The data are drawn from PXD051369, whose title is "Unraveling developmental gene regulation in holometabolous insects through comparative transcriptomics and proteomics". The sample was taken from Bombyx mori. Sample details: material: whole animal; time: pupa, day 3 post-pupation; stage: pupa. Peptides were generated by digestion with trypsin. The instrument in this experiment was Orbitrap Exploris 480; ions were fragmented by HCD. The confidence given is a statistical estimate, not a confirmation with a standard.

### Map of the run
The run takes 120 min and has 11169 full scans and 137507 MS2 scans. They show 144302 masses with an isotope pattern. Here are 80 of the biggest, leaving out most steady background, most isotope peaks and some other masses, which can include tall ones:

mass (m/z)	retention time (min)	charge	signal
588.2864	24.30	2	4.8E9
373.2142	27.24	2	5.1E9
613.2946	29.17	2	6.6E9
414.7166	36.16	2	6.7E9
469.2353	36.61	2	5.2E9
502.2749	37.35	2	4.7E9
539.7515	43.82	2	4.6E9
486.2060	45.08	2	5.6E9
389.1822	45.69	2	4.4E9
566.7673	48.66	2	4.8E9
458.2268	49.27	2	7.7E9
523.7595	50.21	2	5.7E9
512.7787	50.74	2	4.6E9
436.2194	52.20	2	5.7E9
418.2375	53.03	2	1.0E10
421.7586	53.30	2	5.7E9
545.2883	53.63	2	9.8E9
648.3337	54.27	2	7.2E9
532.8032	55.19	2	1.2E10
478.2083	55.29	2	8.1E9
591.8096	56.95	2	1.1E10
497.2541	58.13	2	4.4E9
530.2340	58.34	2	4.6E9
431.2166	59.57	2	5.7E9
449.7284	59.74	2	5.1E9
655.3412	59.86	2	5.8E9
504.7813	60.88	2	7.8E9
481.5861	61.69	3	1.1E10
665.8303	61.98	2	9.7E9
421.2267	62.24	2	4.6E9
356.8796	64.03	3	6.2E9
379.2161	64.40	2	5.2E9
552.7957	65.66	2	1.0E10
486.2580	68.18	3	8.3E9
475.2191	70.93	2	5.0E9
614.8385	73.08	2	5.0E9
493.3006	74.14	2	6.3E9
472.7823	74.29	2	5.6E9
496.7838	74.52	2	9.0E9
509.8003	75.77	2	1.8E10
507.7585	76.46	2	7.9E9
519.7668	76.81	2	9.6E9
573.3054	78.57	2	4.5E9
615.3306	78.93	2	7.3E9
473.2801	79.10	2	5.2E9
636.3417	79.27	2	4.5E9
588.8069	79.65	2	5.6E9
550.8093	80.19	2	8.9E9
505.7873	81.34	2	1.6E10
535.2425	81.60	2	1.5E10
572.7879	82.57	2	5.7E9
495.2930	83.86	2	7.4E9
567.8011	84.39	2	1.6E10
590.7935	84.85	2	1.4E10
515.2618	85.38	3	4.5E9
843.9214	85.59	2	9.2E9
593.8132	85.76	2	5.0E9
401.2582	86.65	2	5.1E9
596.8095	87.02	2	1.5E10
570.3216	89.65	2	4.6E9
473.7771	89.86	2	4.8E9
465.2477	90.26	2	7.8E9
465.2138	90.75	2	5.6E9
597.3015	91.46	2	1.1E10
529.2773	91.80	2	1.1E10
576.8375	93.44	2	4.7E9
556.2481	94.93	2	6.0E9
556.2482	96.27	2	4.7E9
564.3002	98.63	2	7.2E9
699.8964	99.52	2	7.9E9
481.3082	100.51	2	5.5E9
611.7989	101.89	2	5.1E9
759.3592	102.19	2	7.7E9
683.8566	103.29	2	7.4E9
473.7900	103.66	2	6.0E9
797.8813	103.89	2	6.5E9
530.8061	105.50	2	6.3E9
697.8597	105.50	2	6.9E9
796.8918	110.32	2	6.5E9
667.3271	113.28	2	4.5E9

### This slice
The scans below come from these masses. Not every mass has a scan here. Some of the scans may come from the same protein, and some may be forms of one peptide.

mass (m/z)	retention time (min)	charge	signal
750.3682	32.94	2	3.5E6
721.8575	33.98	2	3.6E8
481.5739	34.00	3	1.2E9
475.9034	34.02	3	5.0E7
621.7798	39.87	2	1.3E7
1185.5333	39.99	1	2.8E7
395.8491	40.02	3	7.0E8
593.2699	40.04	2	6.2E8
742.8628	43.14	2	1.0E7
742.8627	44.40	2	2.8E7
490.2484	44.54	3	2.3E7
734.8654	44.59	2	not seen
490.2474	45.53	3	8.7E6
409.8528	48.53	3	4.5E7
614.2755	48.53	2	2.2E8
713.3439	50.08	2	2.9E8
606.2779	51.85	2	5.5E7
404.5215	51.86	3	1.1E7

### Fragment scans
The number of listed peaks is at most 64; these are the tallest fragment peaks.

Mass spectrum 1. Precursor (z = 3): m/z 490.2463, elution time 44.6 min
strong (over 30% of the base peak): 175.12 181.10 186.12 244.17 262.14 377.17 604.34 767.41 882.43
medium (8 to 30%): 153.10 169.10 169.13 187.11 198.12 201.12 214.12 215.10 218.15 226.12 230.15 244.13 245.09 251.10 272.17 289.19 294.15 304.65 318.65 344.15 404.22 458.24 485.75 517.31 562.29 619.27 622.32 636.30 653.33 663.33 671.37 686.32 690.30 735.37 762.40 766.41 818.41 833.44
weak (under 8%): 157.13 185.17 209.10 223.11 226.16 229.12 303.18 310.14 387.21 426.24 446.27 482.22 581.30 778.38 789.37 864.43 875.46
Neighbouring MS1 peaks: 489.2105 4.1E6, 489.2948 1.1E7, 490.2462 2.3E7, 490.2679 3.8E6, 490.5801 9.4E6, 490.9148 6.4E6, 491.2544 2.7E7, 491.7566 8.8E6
Ion assignments:
mz,ion
218.15,y2
289.19,y3
562.29,y6
663.33,y7
762.40,y8
833.44,y9
485.75,y10^2+
622.32,y12^2+
226.12,b2
636.30,b5
318.65,b5^2+
201.12,y2-NH3
244.13,y5-H2O^2+
209.10,b2-NH3
619.27,b5-NH3
310.14,b5-NH3^2+
690.30,b6-NH3
789.37,b7-NH3
198.12,a2
Rank 1: [Delta:H(2)C(2)]-QAC[Carbamidomethyl]IHAVTGTDAAK
Match probability: 80%
Close rivals: something unlisted, 20%
From: Apolipophorins (A0A8R2AHC4), if the peptide is right

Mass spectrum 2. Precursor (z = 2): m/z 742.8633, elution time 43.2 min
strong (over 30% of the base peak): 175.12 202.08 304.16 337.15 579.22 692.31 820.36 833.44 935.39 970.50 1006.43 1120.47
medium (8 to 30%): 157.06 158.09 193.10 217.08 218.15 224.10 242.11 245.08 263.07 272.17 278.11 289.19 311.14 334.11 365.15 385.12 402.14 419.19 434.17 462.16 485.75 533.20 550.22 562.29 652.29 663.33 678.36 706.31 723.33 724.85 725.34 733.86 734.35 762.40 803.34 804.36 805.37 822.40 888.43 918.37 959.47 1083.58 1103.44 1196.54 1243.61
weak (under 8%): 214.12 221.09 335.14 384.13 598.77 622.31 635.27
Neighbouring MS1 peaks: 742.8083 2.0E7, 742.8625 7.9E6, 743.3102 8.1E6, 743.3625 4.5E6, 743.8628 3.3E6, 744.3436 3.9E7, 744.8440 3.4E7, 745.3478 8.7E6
Ion assignments: no ion series assigned
Rank 1: unidentified

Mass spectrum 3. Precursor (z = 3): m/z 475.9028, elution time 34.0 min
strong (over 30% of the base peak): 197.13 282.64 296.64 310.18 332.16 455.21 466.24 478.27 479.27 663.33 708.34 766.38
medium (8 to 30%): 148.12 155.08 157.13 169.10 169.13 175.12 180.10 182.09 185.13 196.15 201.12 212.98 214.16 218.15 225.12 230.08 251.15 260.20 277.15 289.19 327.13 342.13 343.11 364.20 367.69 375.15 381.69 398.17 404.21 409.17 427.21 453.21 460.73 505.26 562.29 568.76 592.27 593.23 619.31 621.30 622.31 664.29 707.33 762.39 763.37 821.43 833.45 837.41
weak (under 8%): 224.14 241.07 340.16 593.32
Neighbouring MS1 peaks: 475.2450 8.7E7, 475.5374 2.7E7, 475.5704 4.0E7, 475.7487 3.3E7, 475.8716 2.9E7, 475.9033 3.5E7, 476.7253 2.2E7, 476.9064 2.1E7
Ion assignments:
mz,ion
218.15,y2
289.19,y3
404.21,y4
505.26,y5
562.29,y6
663.33,y7
762.39,y8
833.45,y9
622.31,y12^2+
343.11,b3
664.29,b6
201.12,y2-NH3
155.08,a2
Rank 1: [Gln->pyro-Glu]-QAC[Carbamidomethyl]IHAVTGTDAAK
Match probability: 90%
From: Apolipophorins (A0A8R2AHC4)

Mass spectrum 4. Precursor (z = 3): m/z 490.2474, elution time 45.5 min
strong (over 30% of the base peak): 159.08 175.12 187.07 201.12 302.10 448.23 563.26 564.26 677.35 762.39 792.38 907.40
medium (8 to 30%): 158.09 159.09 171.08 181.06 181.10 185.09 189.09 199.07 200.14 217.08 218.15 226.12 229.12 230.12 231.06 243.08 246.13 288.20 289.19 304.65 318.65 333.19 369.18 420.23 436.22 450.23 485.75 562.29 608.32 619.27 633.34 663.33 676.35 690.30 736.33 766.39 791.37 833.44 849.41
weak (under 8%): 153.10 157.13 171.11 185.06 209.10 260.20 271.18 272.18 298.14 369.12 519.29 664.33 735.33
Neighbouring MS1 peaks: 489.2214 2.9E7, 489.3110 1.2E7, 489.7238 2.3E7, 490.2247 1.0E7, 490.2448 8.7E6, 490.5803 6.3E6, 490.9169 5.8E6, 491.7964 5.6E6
Compared with scan 3, this peptide measures about 43.03 Da heavier. Recurring here: scan 3's y2, y3, y6, y7 and y9.
Ion assignments:
mz,ion
218.15,y2
289.19,y3
562.29,y6
663.33,y7
833.44,y9
485.75,y10^2+
226.12,b2
318.65,b5^2+
200.14,y2-H2O
201.12,y2-NH3
271.18,y3-H2O
369.12,b3-NH3
619.27,b5-NH3
690.30,b6-NH3
Rank 1: [Delta:H(2)C(2)]-QAC[Carbamidomethyl]IHAVTGTDAAK
Match probability: 80%
Close rivals: something unlisted, 20%
From: Apolipophorins (A0A8R2AHC4), if the peptide is right

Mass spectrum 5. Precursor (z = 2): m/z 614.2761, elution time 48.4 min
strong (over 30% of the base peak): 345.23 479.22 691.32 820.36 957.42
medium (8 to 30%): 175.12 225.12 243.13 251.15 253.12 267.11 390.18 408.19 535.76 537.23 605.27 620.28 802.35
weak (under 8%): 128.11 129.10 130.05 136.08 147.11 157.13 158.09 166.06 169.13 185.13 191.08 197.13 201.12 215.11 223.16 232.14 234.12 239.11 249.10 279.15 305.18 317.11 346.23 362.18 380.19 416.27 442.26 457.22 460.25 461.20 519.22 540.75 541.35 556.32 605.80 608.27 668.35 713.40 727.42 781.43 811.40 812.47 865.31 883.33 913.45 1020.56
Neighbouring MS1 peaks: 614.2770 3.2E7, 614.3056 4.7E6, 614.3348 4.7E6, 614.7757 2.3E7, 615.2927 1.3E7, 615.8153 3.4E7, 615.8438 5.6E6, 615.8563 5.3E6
Ion assignments:
mz,ion
175.12,y1
232.14,y2
345.23,y3
460.25,y4
620.28,y5
691.32,y6
820.36,y7
957.42,y8
479.22,y8^2+
535.76,y9^2+
408.19,b3
537.23,b4
608.27,b5
883.33,b7
158.09,y1-NH3
215.11,y2-NH3
802.35,y7-H2O
253.12,b2-H2O
390.18,b3-H2O
519.22,b4-H2O
865.31,b7-H2O
130.05,a1
243.13,a2
380.19,a3
605.27,precursor-H2O^2+
223.16,internal-LH-CO
239.11,internal-HE-CO
249.10,internal-HE-H2O
251.15,internal-LH
267.11,internal-HE
Rank 1: [Acetyl]-DLHEAC[Carbamidomethyl]DLGR
Match probability: 85%
Close rivals: something unlisted, 15%
From: Apolipophorins (A0A8R2AHC4)

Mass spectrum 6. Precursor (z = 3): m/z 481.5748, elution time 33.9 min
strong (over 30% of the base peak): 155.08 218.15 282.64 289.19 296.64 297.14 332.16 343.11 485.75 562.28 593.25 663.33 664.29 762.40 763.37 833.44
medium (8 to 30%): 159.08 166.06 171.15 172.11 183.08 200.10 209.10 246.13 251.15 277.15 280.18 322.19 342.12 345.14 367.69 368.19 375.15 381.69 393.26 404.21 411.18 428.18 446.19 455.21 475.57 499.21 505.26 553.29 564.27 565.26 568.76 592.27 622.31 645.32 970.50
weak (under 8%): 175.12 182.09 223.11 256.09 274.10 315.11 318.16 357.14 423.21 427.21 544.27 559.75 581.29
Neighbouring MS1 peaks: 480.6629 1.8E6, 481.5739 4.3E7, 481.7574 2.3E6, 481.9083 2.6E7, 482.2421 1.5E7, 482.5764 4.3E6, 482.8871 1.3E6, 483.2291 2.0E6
Compared with scan 3, the neutral mass is about 17.02 Da heavier. Recurring here: that scan's y3, y4, y5, y6, y7, y8, y9 and y12^2+.
Ion assignments:
mz,ion
218.15,y2
289.19,y3
404.21,y4
505.26,y5
562.28,y6
663.33,y7
762.40,y8
833.44,y9
970.50,y10
485.75,y10^2+
622.31,y12^2+
200.10,b2
544.27,y6-H2O
645.32,y7-H2O
182.09,b2-H2O
183.08,b2-NH3
342.12,b3-H2O
343.11,b3-NH3
455.21,b4-H2O
592.27,b5-H2O
593.25,b5-NH3
296.64,b5-H2O^2+
664.29,b6-NH3
332.16,b6-H2O^2+
381.69,b7-H2O^2+
568.76,b11-H2O^2+
172.11,a2
475.57,precursor-H2O^3+
159.08,internal-TG
209.10,internal-HA
251.15,internal-IH
322.19,internal-IHA
345.14,internal-GTDA
375.15,internal-TGTD
411.18,internal-C[Carbamidomethyl]IH
Rank 1: QAC[Carbamidomethyl]IHAVTGTDAAK
Match probability: 99%
From: Apolipophorins (A0A8R2AHC4)

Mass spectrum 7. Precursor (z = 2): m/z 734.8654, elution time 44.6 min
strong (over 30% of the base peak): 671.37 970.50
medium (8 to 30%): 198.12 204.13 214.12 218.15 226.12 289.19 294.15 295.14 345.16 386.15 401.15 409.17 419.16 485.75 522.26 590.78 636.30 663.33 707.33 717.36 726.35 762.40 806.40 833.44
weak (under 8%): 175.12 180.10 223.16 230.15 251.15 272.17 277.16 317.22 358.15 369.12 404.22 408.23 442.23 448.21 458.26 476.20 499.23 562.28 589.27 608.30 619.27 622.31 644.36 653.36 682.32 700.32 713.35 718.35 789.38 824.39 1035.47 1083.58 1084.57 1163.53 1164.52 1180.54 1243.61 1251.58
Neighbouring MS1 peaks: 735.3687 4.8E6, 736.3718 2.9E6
Against scan 6, this peptide measures about 26.01 Da heavier. Recurring here: scan 6's y4, y6, y7, y8, y9, y10, y10^2+ and y12^2+. Shifted by that mass: scan 6's b2 to 226.12.
Ion assignments:
mz,ion
218.15,y2
289.19,y3
404.22,y4
562.28,y6
663.33,y7
762.40,y8
833.44,y9
970.50,y10
485.75,y10^2+
1083.58,y11
1243.61,y12
622.31,y12^2+
226.12,b2
386.15,b3
499.23,b4
636.30,b5
707.33,b6
806.40,b7
1180.54,b11
590.78,b11^2+
1251.58,b12
369.12,b3-NH3
619.27,b5-NH3
1163.53,b11-NH3
198.12,a2
358.15,a3
608.30,a5
726.35,precursor-NH3^2+
223.16,internal-IH-CO
251.15,internal-IH
Rank 1: [Delta:H(2)C(2)]-QAC[Carbamidomethyl]IHAVTGTDAAK
Match probability: 85%
Close rivals: something unlisted, 15%
From: Apolipophorins (A0A8R2AHC4)

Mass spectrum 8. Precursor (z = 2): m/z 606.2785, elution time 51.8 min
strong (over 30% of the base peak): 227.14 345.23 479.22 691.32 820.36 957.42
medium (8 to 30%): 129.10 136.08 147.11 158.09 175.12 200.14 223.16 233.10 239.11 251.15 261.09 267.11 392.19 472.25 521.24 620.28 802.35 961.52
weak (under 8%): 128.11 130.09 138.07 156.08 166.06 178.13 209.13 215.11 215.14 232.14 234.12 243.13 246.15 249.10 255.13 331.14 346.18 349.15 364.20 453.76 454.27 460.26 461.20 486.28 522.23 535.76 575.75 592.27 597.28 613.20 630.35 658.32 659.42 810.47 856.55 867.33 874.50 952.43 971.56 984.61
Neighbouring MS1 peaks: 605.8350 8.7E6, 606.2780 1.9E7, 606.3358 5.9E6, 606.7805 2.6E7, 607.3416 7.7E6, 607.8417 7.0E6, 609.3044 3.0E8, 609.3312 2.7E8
Compared with scan 5, this peptide measures about 16.00 Da lighter. Shared peaks include that scan's y3, y4, y5, y6, y7, y8, y8^2+ and y9^2+. Moved by the same mass: scan 5's b3 to 392.19, b4 to 521.24, b5 to 592.27, b7 to 867.33.
Ion assignments:
mz,ion
175.12,y1
232.14,y2
345.23,y3
460.26,y4
620.28,y5
691.32,y6
820.36,y7
957.42,y8
479.22,y8^2+
535.76,y9^2+
255.13,b2
392.19,b3
521.24,b4
592.27,b5
867.33,b7
158.09,y1-NH3
215.11,y2-NH3
802.35,y7-H2O
227.14,a2
364.20,a3
597.28,precursor-H2O^2+
223.16,internal-LH-CO
239.11,internal-HE-CO
249.10,internal-HE-H2O
251.15,internal-LH
267.11,internal-HE
Rank 1: [Delta:H(2)C(2)]-DLHEAC[Carbamidomethyl]DLGR
Match probability: 90%
From: Apolipophorins (A0A8R2AHC4)

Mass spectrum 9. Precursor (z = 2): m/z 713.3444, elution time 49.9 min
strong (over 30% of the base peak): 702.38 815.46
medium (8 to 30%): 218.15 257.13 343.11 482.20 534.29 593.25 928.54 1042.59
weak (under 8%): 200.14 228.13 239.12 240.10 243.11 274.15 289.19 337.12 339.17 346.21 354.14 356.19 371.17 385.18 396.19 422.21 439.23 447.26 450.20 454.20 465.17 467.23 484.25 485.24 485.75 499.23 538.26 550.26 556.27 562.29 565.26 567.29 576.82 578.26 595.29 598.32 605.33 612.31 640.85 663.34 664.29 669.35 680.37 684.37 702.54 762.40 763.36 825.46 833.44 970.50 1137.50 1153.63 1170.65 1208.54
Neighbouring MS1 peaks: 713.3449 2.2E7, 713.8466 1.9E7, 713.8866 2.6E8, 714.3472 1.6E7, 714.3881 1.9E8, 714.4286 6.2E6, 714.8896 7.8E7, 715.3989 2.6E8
The same neutral mass as scan 3, in a different charge state, but 16 min later. Shared peaks include that scan's b3, b6, y2, y3, y6, y7, y8 and y9.
Ion assignments:
mz,ion
218.15,y2
289.19,y3
562.29,y6
663.34,y7
762.40,y8
833.44,y9
970.50,y10
485.75,y10^2+
343.11,b3
593.25,b5
664.29,b6
763.36,b7
1137.50,b11
1208.54,b12
200.14,y2-H2O
565.26,a5
Rank 1: [Gln->pyro-Glu]-QAC[Carbamidomethyl]IHAVTGTDAAK
Match probability: 99%
From: Apolipophorins (A0A8R2AHC4)
Looks chimeric with: GAQQNIIPASTGAAK, charge 2, m/z 713.89; its peaks: b3 257.13, y4 346.21, b4 385.18, y5 447.26, b5 499.23, y6 534.29, y7 605.33, b6 612.31, y8 702.38, y9 815.46, y10 928.54, y11 1042.59, y12 1170.65

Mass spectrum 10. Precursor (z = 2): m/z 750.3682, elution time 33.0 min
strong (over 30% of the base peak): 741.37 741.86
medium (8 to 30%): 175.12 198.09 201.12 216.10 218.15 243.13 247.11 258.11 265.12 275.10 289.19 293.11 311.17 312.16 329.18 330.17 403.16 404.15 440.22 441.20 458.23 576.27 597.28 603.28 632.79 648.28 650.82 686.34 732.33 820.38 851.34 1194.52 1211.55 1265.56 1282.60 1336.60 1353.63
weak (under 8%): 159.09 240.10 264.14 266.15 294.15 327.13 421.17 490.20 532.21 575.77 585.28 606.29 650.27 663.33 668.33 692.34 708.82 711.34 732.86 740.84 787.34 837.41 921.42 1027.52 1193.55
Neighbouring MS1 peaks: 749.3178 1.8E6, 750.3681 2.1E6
Against scan 6, this peptide measures about 57.02 Da heavier. Shared peaks include that scan's y2, y3 and y7. Moved by the same mass, divided by the ion's charge: scan 6's y10 to 1027.52, y12^2+ to 650.82.
Ion assignments:
mz,ion
218.15,y2
289.19,y3
663.33,y7
1027.52,y10
650.82,y12^2+
686.34,y13^2+
837.41,b7
1211.55,b11
606.29,b11^2+
1282.60,b12
1353.63,b13
201.12,y2-NH3
650.27,b5-NH3
820.38,b7-NH3
921.42,b8-NH3
1193.55,b11-H2O
1194.52,b11-NH3
597.28,b11-H2O^2+
1265.56,b12-NH3
632.79,b12-H2O^2+
1336.60,b13-NH3
741.37,precursor-H2O^2+
741.86,precursor-NH3^2+
258.11,internal-DAA
329.18,internal-AVTG
Rank 1: QAC[Carbamidomethyl]IH[Carbamidomethyl]AVTGTDAAK
Match probability: 75%
Close rivals: something unlisted, 25%
From: Apolipophorins (A0A8R2AHC4), if the peptide is right

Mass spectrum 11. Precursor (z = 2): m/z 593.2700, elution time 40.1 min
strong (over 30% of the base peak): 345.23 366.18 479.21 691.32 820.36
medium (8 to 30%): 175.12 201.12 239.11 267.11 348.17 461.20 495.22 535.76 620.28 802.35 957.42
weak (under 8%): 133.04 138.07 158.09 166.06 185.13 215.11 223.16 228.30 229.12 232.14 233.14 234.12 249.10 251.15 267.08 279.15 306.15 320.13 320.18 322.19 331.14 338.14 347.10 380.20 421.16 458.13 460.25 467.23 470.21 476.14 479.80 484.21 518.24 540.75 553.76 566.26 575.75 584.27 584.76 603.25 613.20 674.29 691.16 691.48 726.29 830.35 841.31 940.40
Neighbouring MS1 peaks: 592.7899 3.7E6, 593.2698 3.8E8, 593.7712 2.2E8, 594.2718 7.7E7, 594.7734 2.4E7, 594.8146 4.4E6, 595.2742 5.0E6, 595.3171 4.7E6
Against scan 8, this peptide measures about 26.02 Da lighter. Shared peaks include that scan's y3, y4, y5, y6, y7, y8, y8^2+ and y9^2+. Shifted by that mass: scan 8's b2 to 229.12, b3 to 366.18, b4 to 495.22, b5 to 566.26, b7 to 841.31.
Ion assignments:
mz,ion
175.12,y1
232.14,y2
345.23,y3
460.25,y4
620.28,y5
691.32,y6
820.36,y7
957.42,y8
479.21,y8^2+
535.76,y9^2+
229.12,b2
366.18,b3
495.22,b4
566.26,b5
726.29,b6
841.31,b7
421.16,b7^2+
158.09,y1-NH3
215.11,y2-NH3
603.25,y5-NH3
674.29,y6-NH3
802.35,y7-H2O
940.40,y8-NH3
470.21,y8-H2O^2+
348.17,b3-H2O
201.12,a2
467.23,a4
584.27,precursor-H2O^2+
223.16,internal-LH-CO
239.11,internal-HE-CO
249.10,internal-HE-H2O
251.15,internal-LH
267.11,internal-HE
320.13,internal-HEA-H2O
338.14,internal-HEA
347.10,internal-AC[Carbamidomethyl]D
380.20,internal-LHE
133.04,imm C(cam)
Rank 1: DLHEAC[Carbamidomethyl]DLGR
Match probability: 99%
From: Apolipophorins (A0A8R2AHC4)

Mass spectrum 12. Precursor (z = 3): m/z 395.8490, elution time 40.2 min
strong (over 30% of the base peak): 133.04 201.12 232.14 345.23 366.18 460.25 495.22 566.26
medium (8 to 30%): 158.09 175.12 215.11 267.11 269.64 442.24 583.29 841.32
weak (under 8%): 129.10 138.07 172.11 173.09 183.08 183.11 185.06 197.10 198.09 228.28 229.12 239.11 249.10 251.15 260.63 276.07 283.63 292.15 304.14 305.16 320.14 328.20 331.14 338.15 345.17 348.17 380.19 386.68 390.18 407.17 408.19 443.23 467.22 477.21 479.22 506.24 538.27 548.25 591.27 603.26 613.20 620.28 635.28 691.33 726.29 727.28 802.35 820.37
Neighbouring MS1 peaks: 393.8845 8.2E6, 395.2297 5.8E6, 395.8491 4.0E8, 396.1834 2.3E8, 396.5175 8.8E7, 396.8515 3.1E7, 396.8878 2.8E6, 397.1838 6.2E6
Same neutral mass as scan 11, at another charge and at about the same time. The peaks in common include that scan's y1, y2, y3, y4, y5, y6, y7 and y8^2+.
Ion assignments:
mz,ion
175.12,y1
232.14,y2
345.23,y3
460.25,y4
620.28,y5
691.33,y6
820.37,y7
479.22,y8^2+
229.12,b2
366.18,b3
495.22,b4
566.26,b5
283.63,b5^2+
726.29,b6
841.32,b7
158.09,y1-NH3
215.11,y2-NH3
328.20,y3-NH3
442.24,y4-H2O
443.23,y4-NH3
603.26,y5-NH3
802.35,y7-H2O
348.17,b3-H2O
477.21,b4-H2O
548.25,b5-H2O
201.12,a2
467.22,a4
538.27,a5
390.18,precursor-NH3^3+
239.11,internal-HE-CO
249.10,internal-HE-H2O
251.15,internal-LH
267.11,internal-HE
276.07,internal-C[Carbamidomethyl]D
320.14,internal-HEA-H2O
338.15,internal-HEA
380.19,internal-LHE
133.04,imm C(cam)
Rank 1: DLHEAC[Carbamidomethyl]DLGR
Match probability: 99%
From: Apolipophorins (A0A8R2AHC4)

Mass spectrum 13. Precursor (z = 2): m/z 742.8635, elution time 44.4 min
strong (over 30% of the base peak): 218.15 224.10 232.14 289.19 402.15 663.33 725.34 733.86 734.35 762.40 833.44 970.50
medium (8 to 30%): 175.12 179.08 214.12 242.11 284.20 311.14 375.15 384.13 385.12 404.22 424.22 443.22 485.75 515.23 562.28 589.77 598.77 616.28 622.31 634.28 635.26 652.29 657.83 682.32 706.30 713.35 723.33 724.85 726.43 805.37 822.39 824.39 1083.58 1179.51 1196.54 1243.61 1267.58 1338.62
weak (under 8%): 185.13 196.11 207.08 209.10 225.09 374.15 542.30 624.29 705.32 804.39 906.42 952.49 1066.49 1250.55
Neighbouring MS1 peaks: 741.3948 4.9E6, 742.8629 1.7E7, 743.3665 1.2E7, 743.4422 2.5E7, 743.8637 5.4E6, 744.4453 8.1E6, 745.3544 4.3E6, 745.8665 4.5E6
Ion assignments: no ion series assigned
Rank 1: no reliable match

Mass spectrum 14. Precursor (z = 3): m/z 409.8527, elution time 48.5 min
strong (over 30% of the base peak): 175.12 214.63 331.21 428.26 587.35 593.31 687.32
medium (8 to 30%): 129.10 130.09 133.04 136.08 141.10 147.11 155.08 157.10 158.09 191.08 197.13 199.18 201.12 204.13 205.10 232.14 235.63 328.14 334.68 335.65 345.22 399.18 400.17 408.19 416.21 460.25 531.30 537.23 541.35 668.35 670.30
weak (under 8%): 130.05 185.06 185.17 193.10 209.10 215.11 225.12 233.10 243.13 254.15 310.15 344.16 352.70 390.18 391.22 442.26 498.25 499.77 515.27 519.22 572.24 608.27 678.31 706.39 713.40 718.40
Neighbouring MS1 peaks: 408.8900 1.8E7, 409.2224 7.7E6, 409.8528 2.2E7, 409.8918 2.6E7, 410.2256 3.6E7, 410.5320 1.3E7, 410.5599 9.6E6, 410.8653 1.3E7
The same neutral mass as scan 5, at another charge and at about the same time. The peaks in common include scan 5's b3, b4, b5, y1, y2, y3 and y4.
Ion assignments:
mz,ion
175.12,y1
232.14,y2
345.22,y3
460.25,y4
408.19,b3
537.23,b4
608.27,b5
158.09,y1-NH3
215.11,y2-NH3
390.18,b3-H2O
519.22,b4-H2O
130.05,a1
243.13,a2
133.04,imm C(cam)
Rank 1: [Acetyl]-DLHEAC[Carbamidomethyl]DLGR
Match probability: 75%
Close rivals: something unlisted, 25%
From: Apolipophorins (A0A8R2AHC4), if the peptide is right

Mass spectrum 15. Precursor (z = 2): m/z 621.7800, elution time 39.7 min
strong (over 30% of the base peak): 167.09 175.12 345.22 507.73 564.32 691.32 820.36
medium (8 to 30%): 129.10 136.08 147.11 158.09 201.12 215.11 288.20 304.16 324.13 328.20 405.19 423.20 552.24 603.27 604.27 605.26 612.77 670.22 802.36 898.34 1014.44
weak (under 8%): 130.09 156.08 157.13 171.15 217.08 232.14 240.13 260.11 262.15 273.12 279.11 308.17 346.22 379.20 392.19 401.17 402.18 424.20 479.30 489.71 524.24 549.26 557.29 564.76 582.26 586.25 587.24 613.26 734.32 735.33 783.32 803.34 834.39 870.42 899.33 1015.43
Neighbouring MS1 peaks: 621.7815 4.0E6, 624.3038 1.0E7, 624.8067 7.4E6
Against scan 11, this peptide measures about 57.02 Da heavier. The peaks in common include scan 11's y1, y2, y3, y6 and y7. Moved by the same mass, divided by the ion's charge: that scan's b3 to 423.20, b4 to 552.24, b7 to 898.34, y8 to 1014.44, y8^2+ to 507.73.
Ion assignments:
mz,ion
175.12,y1
232.14,y2
345.22,y3
691.32,y6
820.36,y7
1014.44,y8
507.73,y8^2+
423.20,b3
552.24,b4
898.34,b7
158.09,y1-NH3
215.11,y2-NH3
328.20,y3-NH3
802.36,y7-H2O
803.34,y7-NH3
405.19,b3-H2O
201.12,a2
612.77,precursor-H2O^2+
613.26,precursor-NH3^2+
308.17,internal-LH[Carbamidomethyl]
324.13,internal-H[Carbamidomethyl]E
Rank 1: DLH[Carbamidomethyl]EAC[Carbamidomethyl]DLGR
Match probability: 90%
From: Apolipophorins (A0A8R2AHC4)

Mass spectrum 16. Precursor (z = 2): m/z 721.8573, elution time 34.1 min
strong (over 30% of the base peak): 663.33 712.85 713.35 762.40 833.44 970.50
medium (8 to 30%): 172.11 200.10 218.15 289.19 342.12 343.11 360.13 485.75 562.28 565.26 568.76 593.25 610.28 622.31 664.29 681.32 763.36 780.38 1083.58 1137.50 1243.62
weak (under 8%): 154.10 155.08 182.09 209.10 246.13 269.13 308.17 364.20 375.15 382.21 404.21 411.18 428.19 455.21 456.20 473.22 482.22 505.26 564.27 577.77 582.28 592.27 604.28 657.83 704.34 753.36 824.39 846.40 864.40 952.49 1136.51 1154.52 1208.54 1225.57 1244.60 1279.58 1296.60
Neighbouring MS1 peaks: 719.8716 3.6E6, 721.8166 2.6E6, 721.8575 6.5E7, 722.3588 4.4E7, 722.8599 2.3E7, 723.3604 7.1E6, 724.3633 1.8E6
Same neutral mass as scan 6, at another charge and at about the same time. Shared peaks include scan 6's y5, y6, y7, y8, y9, y10, y10^2+ and y12^2+.
Ion assignments:
mz,ion
218.15,y2
289.19,y3
404.21,y4
505.26,y5
562.28,y6
663.33,y7
762.40,y8
833.44,y9
970.50,y10
485.75,y10^2+
1083.58,y11
1243.62,y12
622.31,y12^2+
657.83,y13^2+
200.10,b2
360.13,b3
473.22,b4
610.28,b5
681.32,b6
780.38,b7
1154.52,b11
577.77,b11^2+
1225.57,b12
1296.60,b13
952.49,y10-H2O
182.09,b2-H2O
342.12,b3-H2O
343.11,b3-NH3
455.21,b4-H2O
592.27,b5-H2O
593.25,b5-NH3
664.29,b6-NH3
763.36,b7-NH3
864.40,b8-NH3
1136.51,b11-H2O
1137.50,b11-NH3
568.76,b11-H2O^2+
1208.54,b12-NH3
604.28,b12-H2O^2+
1279.58,b13-NH3
172.11,a2
582.28,a5
712.85,precursor-H2O^2+
713.35,precursor-NH3^2+
209.10,internal-HA
308.17,internal-HAV
375.15,internal-TGTD
411.18,internal-C[Carbamidomethyl]IH
482.22,internal-AC[Carbamidomethyl]IH
Rank 1: QAC[Carbamidomethyl]IHAVTGTDAAK
Match probability: 99%
From: Apolipophorins (A0A8R2AHC4)

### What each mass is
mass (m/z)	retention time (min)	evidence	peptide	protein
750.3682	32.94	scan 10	QAC[Carbamidomethyl]IH[Carbamidomethyl]AVTGTDAAK (uncertain)	Apolipophorins (A0A8R2AHC4), if the peptide is right
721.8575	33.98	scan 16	QAC[Carbamidomethyl]IHAVTGTDAAK	Apolipophorins (A0A8R2AHC4)
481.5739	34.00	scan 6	QAC[Carbamidomethyl]IHAVTGTDAAK	Apolipophorins (A0A8R2AHC4)
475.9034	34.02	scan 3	[Gln->pyro-Glu]-QAC[Carbamidomethyl]IHAVTGTDAAK	Apolipophorins (A0A8R2AHC4)
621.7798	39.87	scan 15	DLH[Carbamidomethyl]EAC[Carbamidomethyl]DLGR	Apolipophorins (A0A8R2AHC4)
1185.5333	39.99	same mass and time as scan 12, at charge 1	DLHEAC[Carbamidomethyl]DLGR	Apolipophorins (A0A8R2AHC4)
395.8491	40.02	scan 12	DLHEAC[Carbamidomethyl]DLGR	Apolipophorins (A0A8R2AHC4)
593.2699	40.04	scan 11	DLHEAC[Carbamidomethyl]DLGR	Apolipophorins (A0A8R2AHC4)
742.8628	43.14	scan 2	unlabelled	-
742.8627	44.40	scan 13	unlabelled	-
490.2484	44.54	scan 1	[Delta:H(2)C(2)]-QAC[Carbamidomethyl]IHAVTGTDAAK (uncertain)	Apolipophorins (A0A8R2AHC4), if the peptide is right
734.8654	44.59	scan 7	[Delta:H(2)C(2)]-QAC[Carbamidomethyl]IHAVTGTDAAK	Apolipophorins (A0A8R2AHC4)
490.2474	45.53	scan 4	[Delta:H(2)C(2)]-QAC[Carbamidomethyl]IHAVTGTDAAK (uncertain)	Apolipophorins (A0A8R2AHC4), if the peptide is right
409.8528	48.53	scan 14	[Acetyl]-DLHEAC[Carbamidomethyl]DLGR (uncertain)	Apolipophorins (A0A8R2AHC4), if the peptide is right
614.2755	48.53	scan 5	[Acetyl]-DLHEAC[Carbamidomethyl]DLGR	Apolipophorins (A0A8R2AHC4)
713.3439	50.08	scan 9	[Gln->pyro-Glu]-QAC[Carbamidomethyl]IHAVTGTDAAK	Apolipophorins (A0A8R2AHC4)
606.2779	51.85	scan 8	[Delta:H(2)C(2)]-DLHEAC[Carbamidomethyl]DLGR	Apolipophorins (A0A8R2AHC4)
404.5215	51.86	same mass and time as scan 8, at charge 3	[Delta:H(2)C(2)]-DLHEAC[Carbamidomethyl]DLGR	Apolipophorins (A0A8R2AHC4)

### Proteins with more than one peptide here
- Scans 3, 5, 6, 7, 8, 9, 11, 12, 15 and 16: 2 peptides of Apolipophorins (A0A8R2AHC4). These scans cover residues 2955-2978 of its 3317 residues. Scans 1, 4, 10 and 14 may belong here too.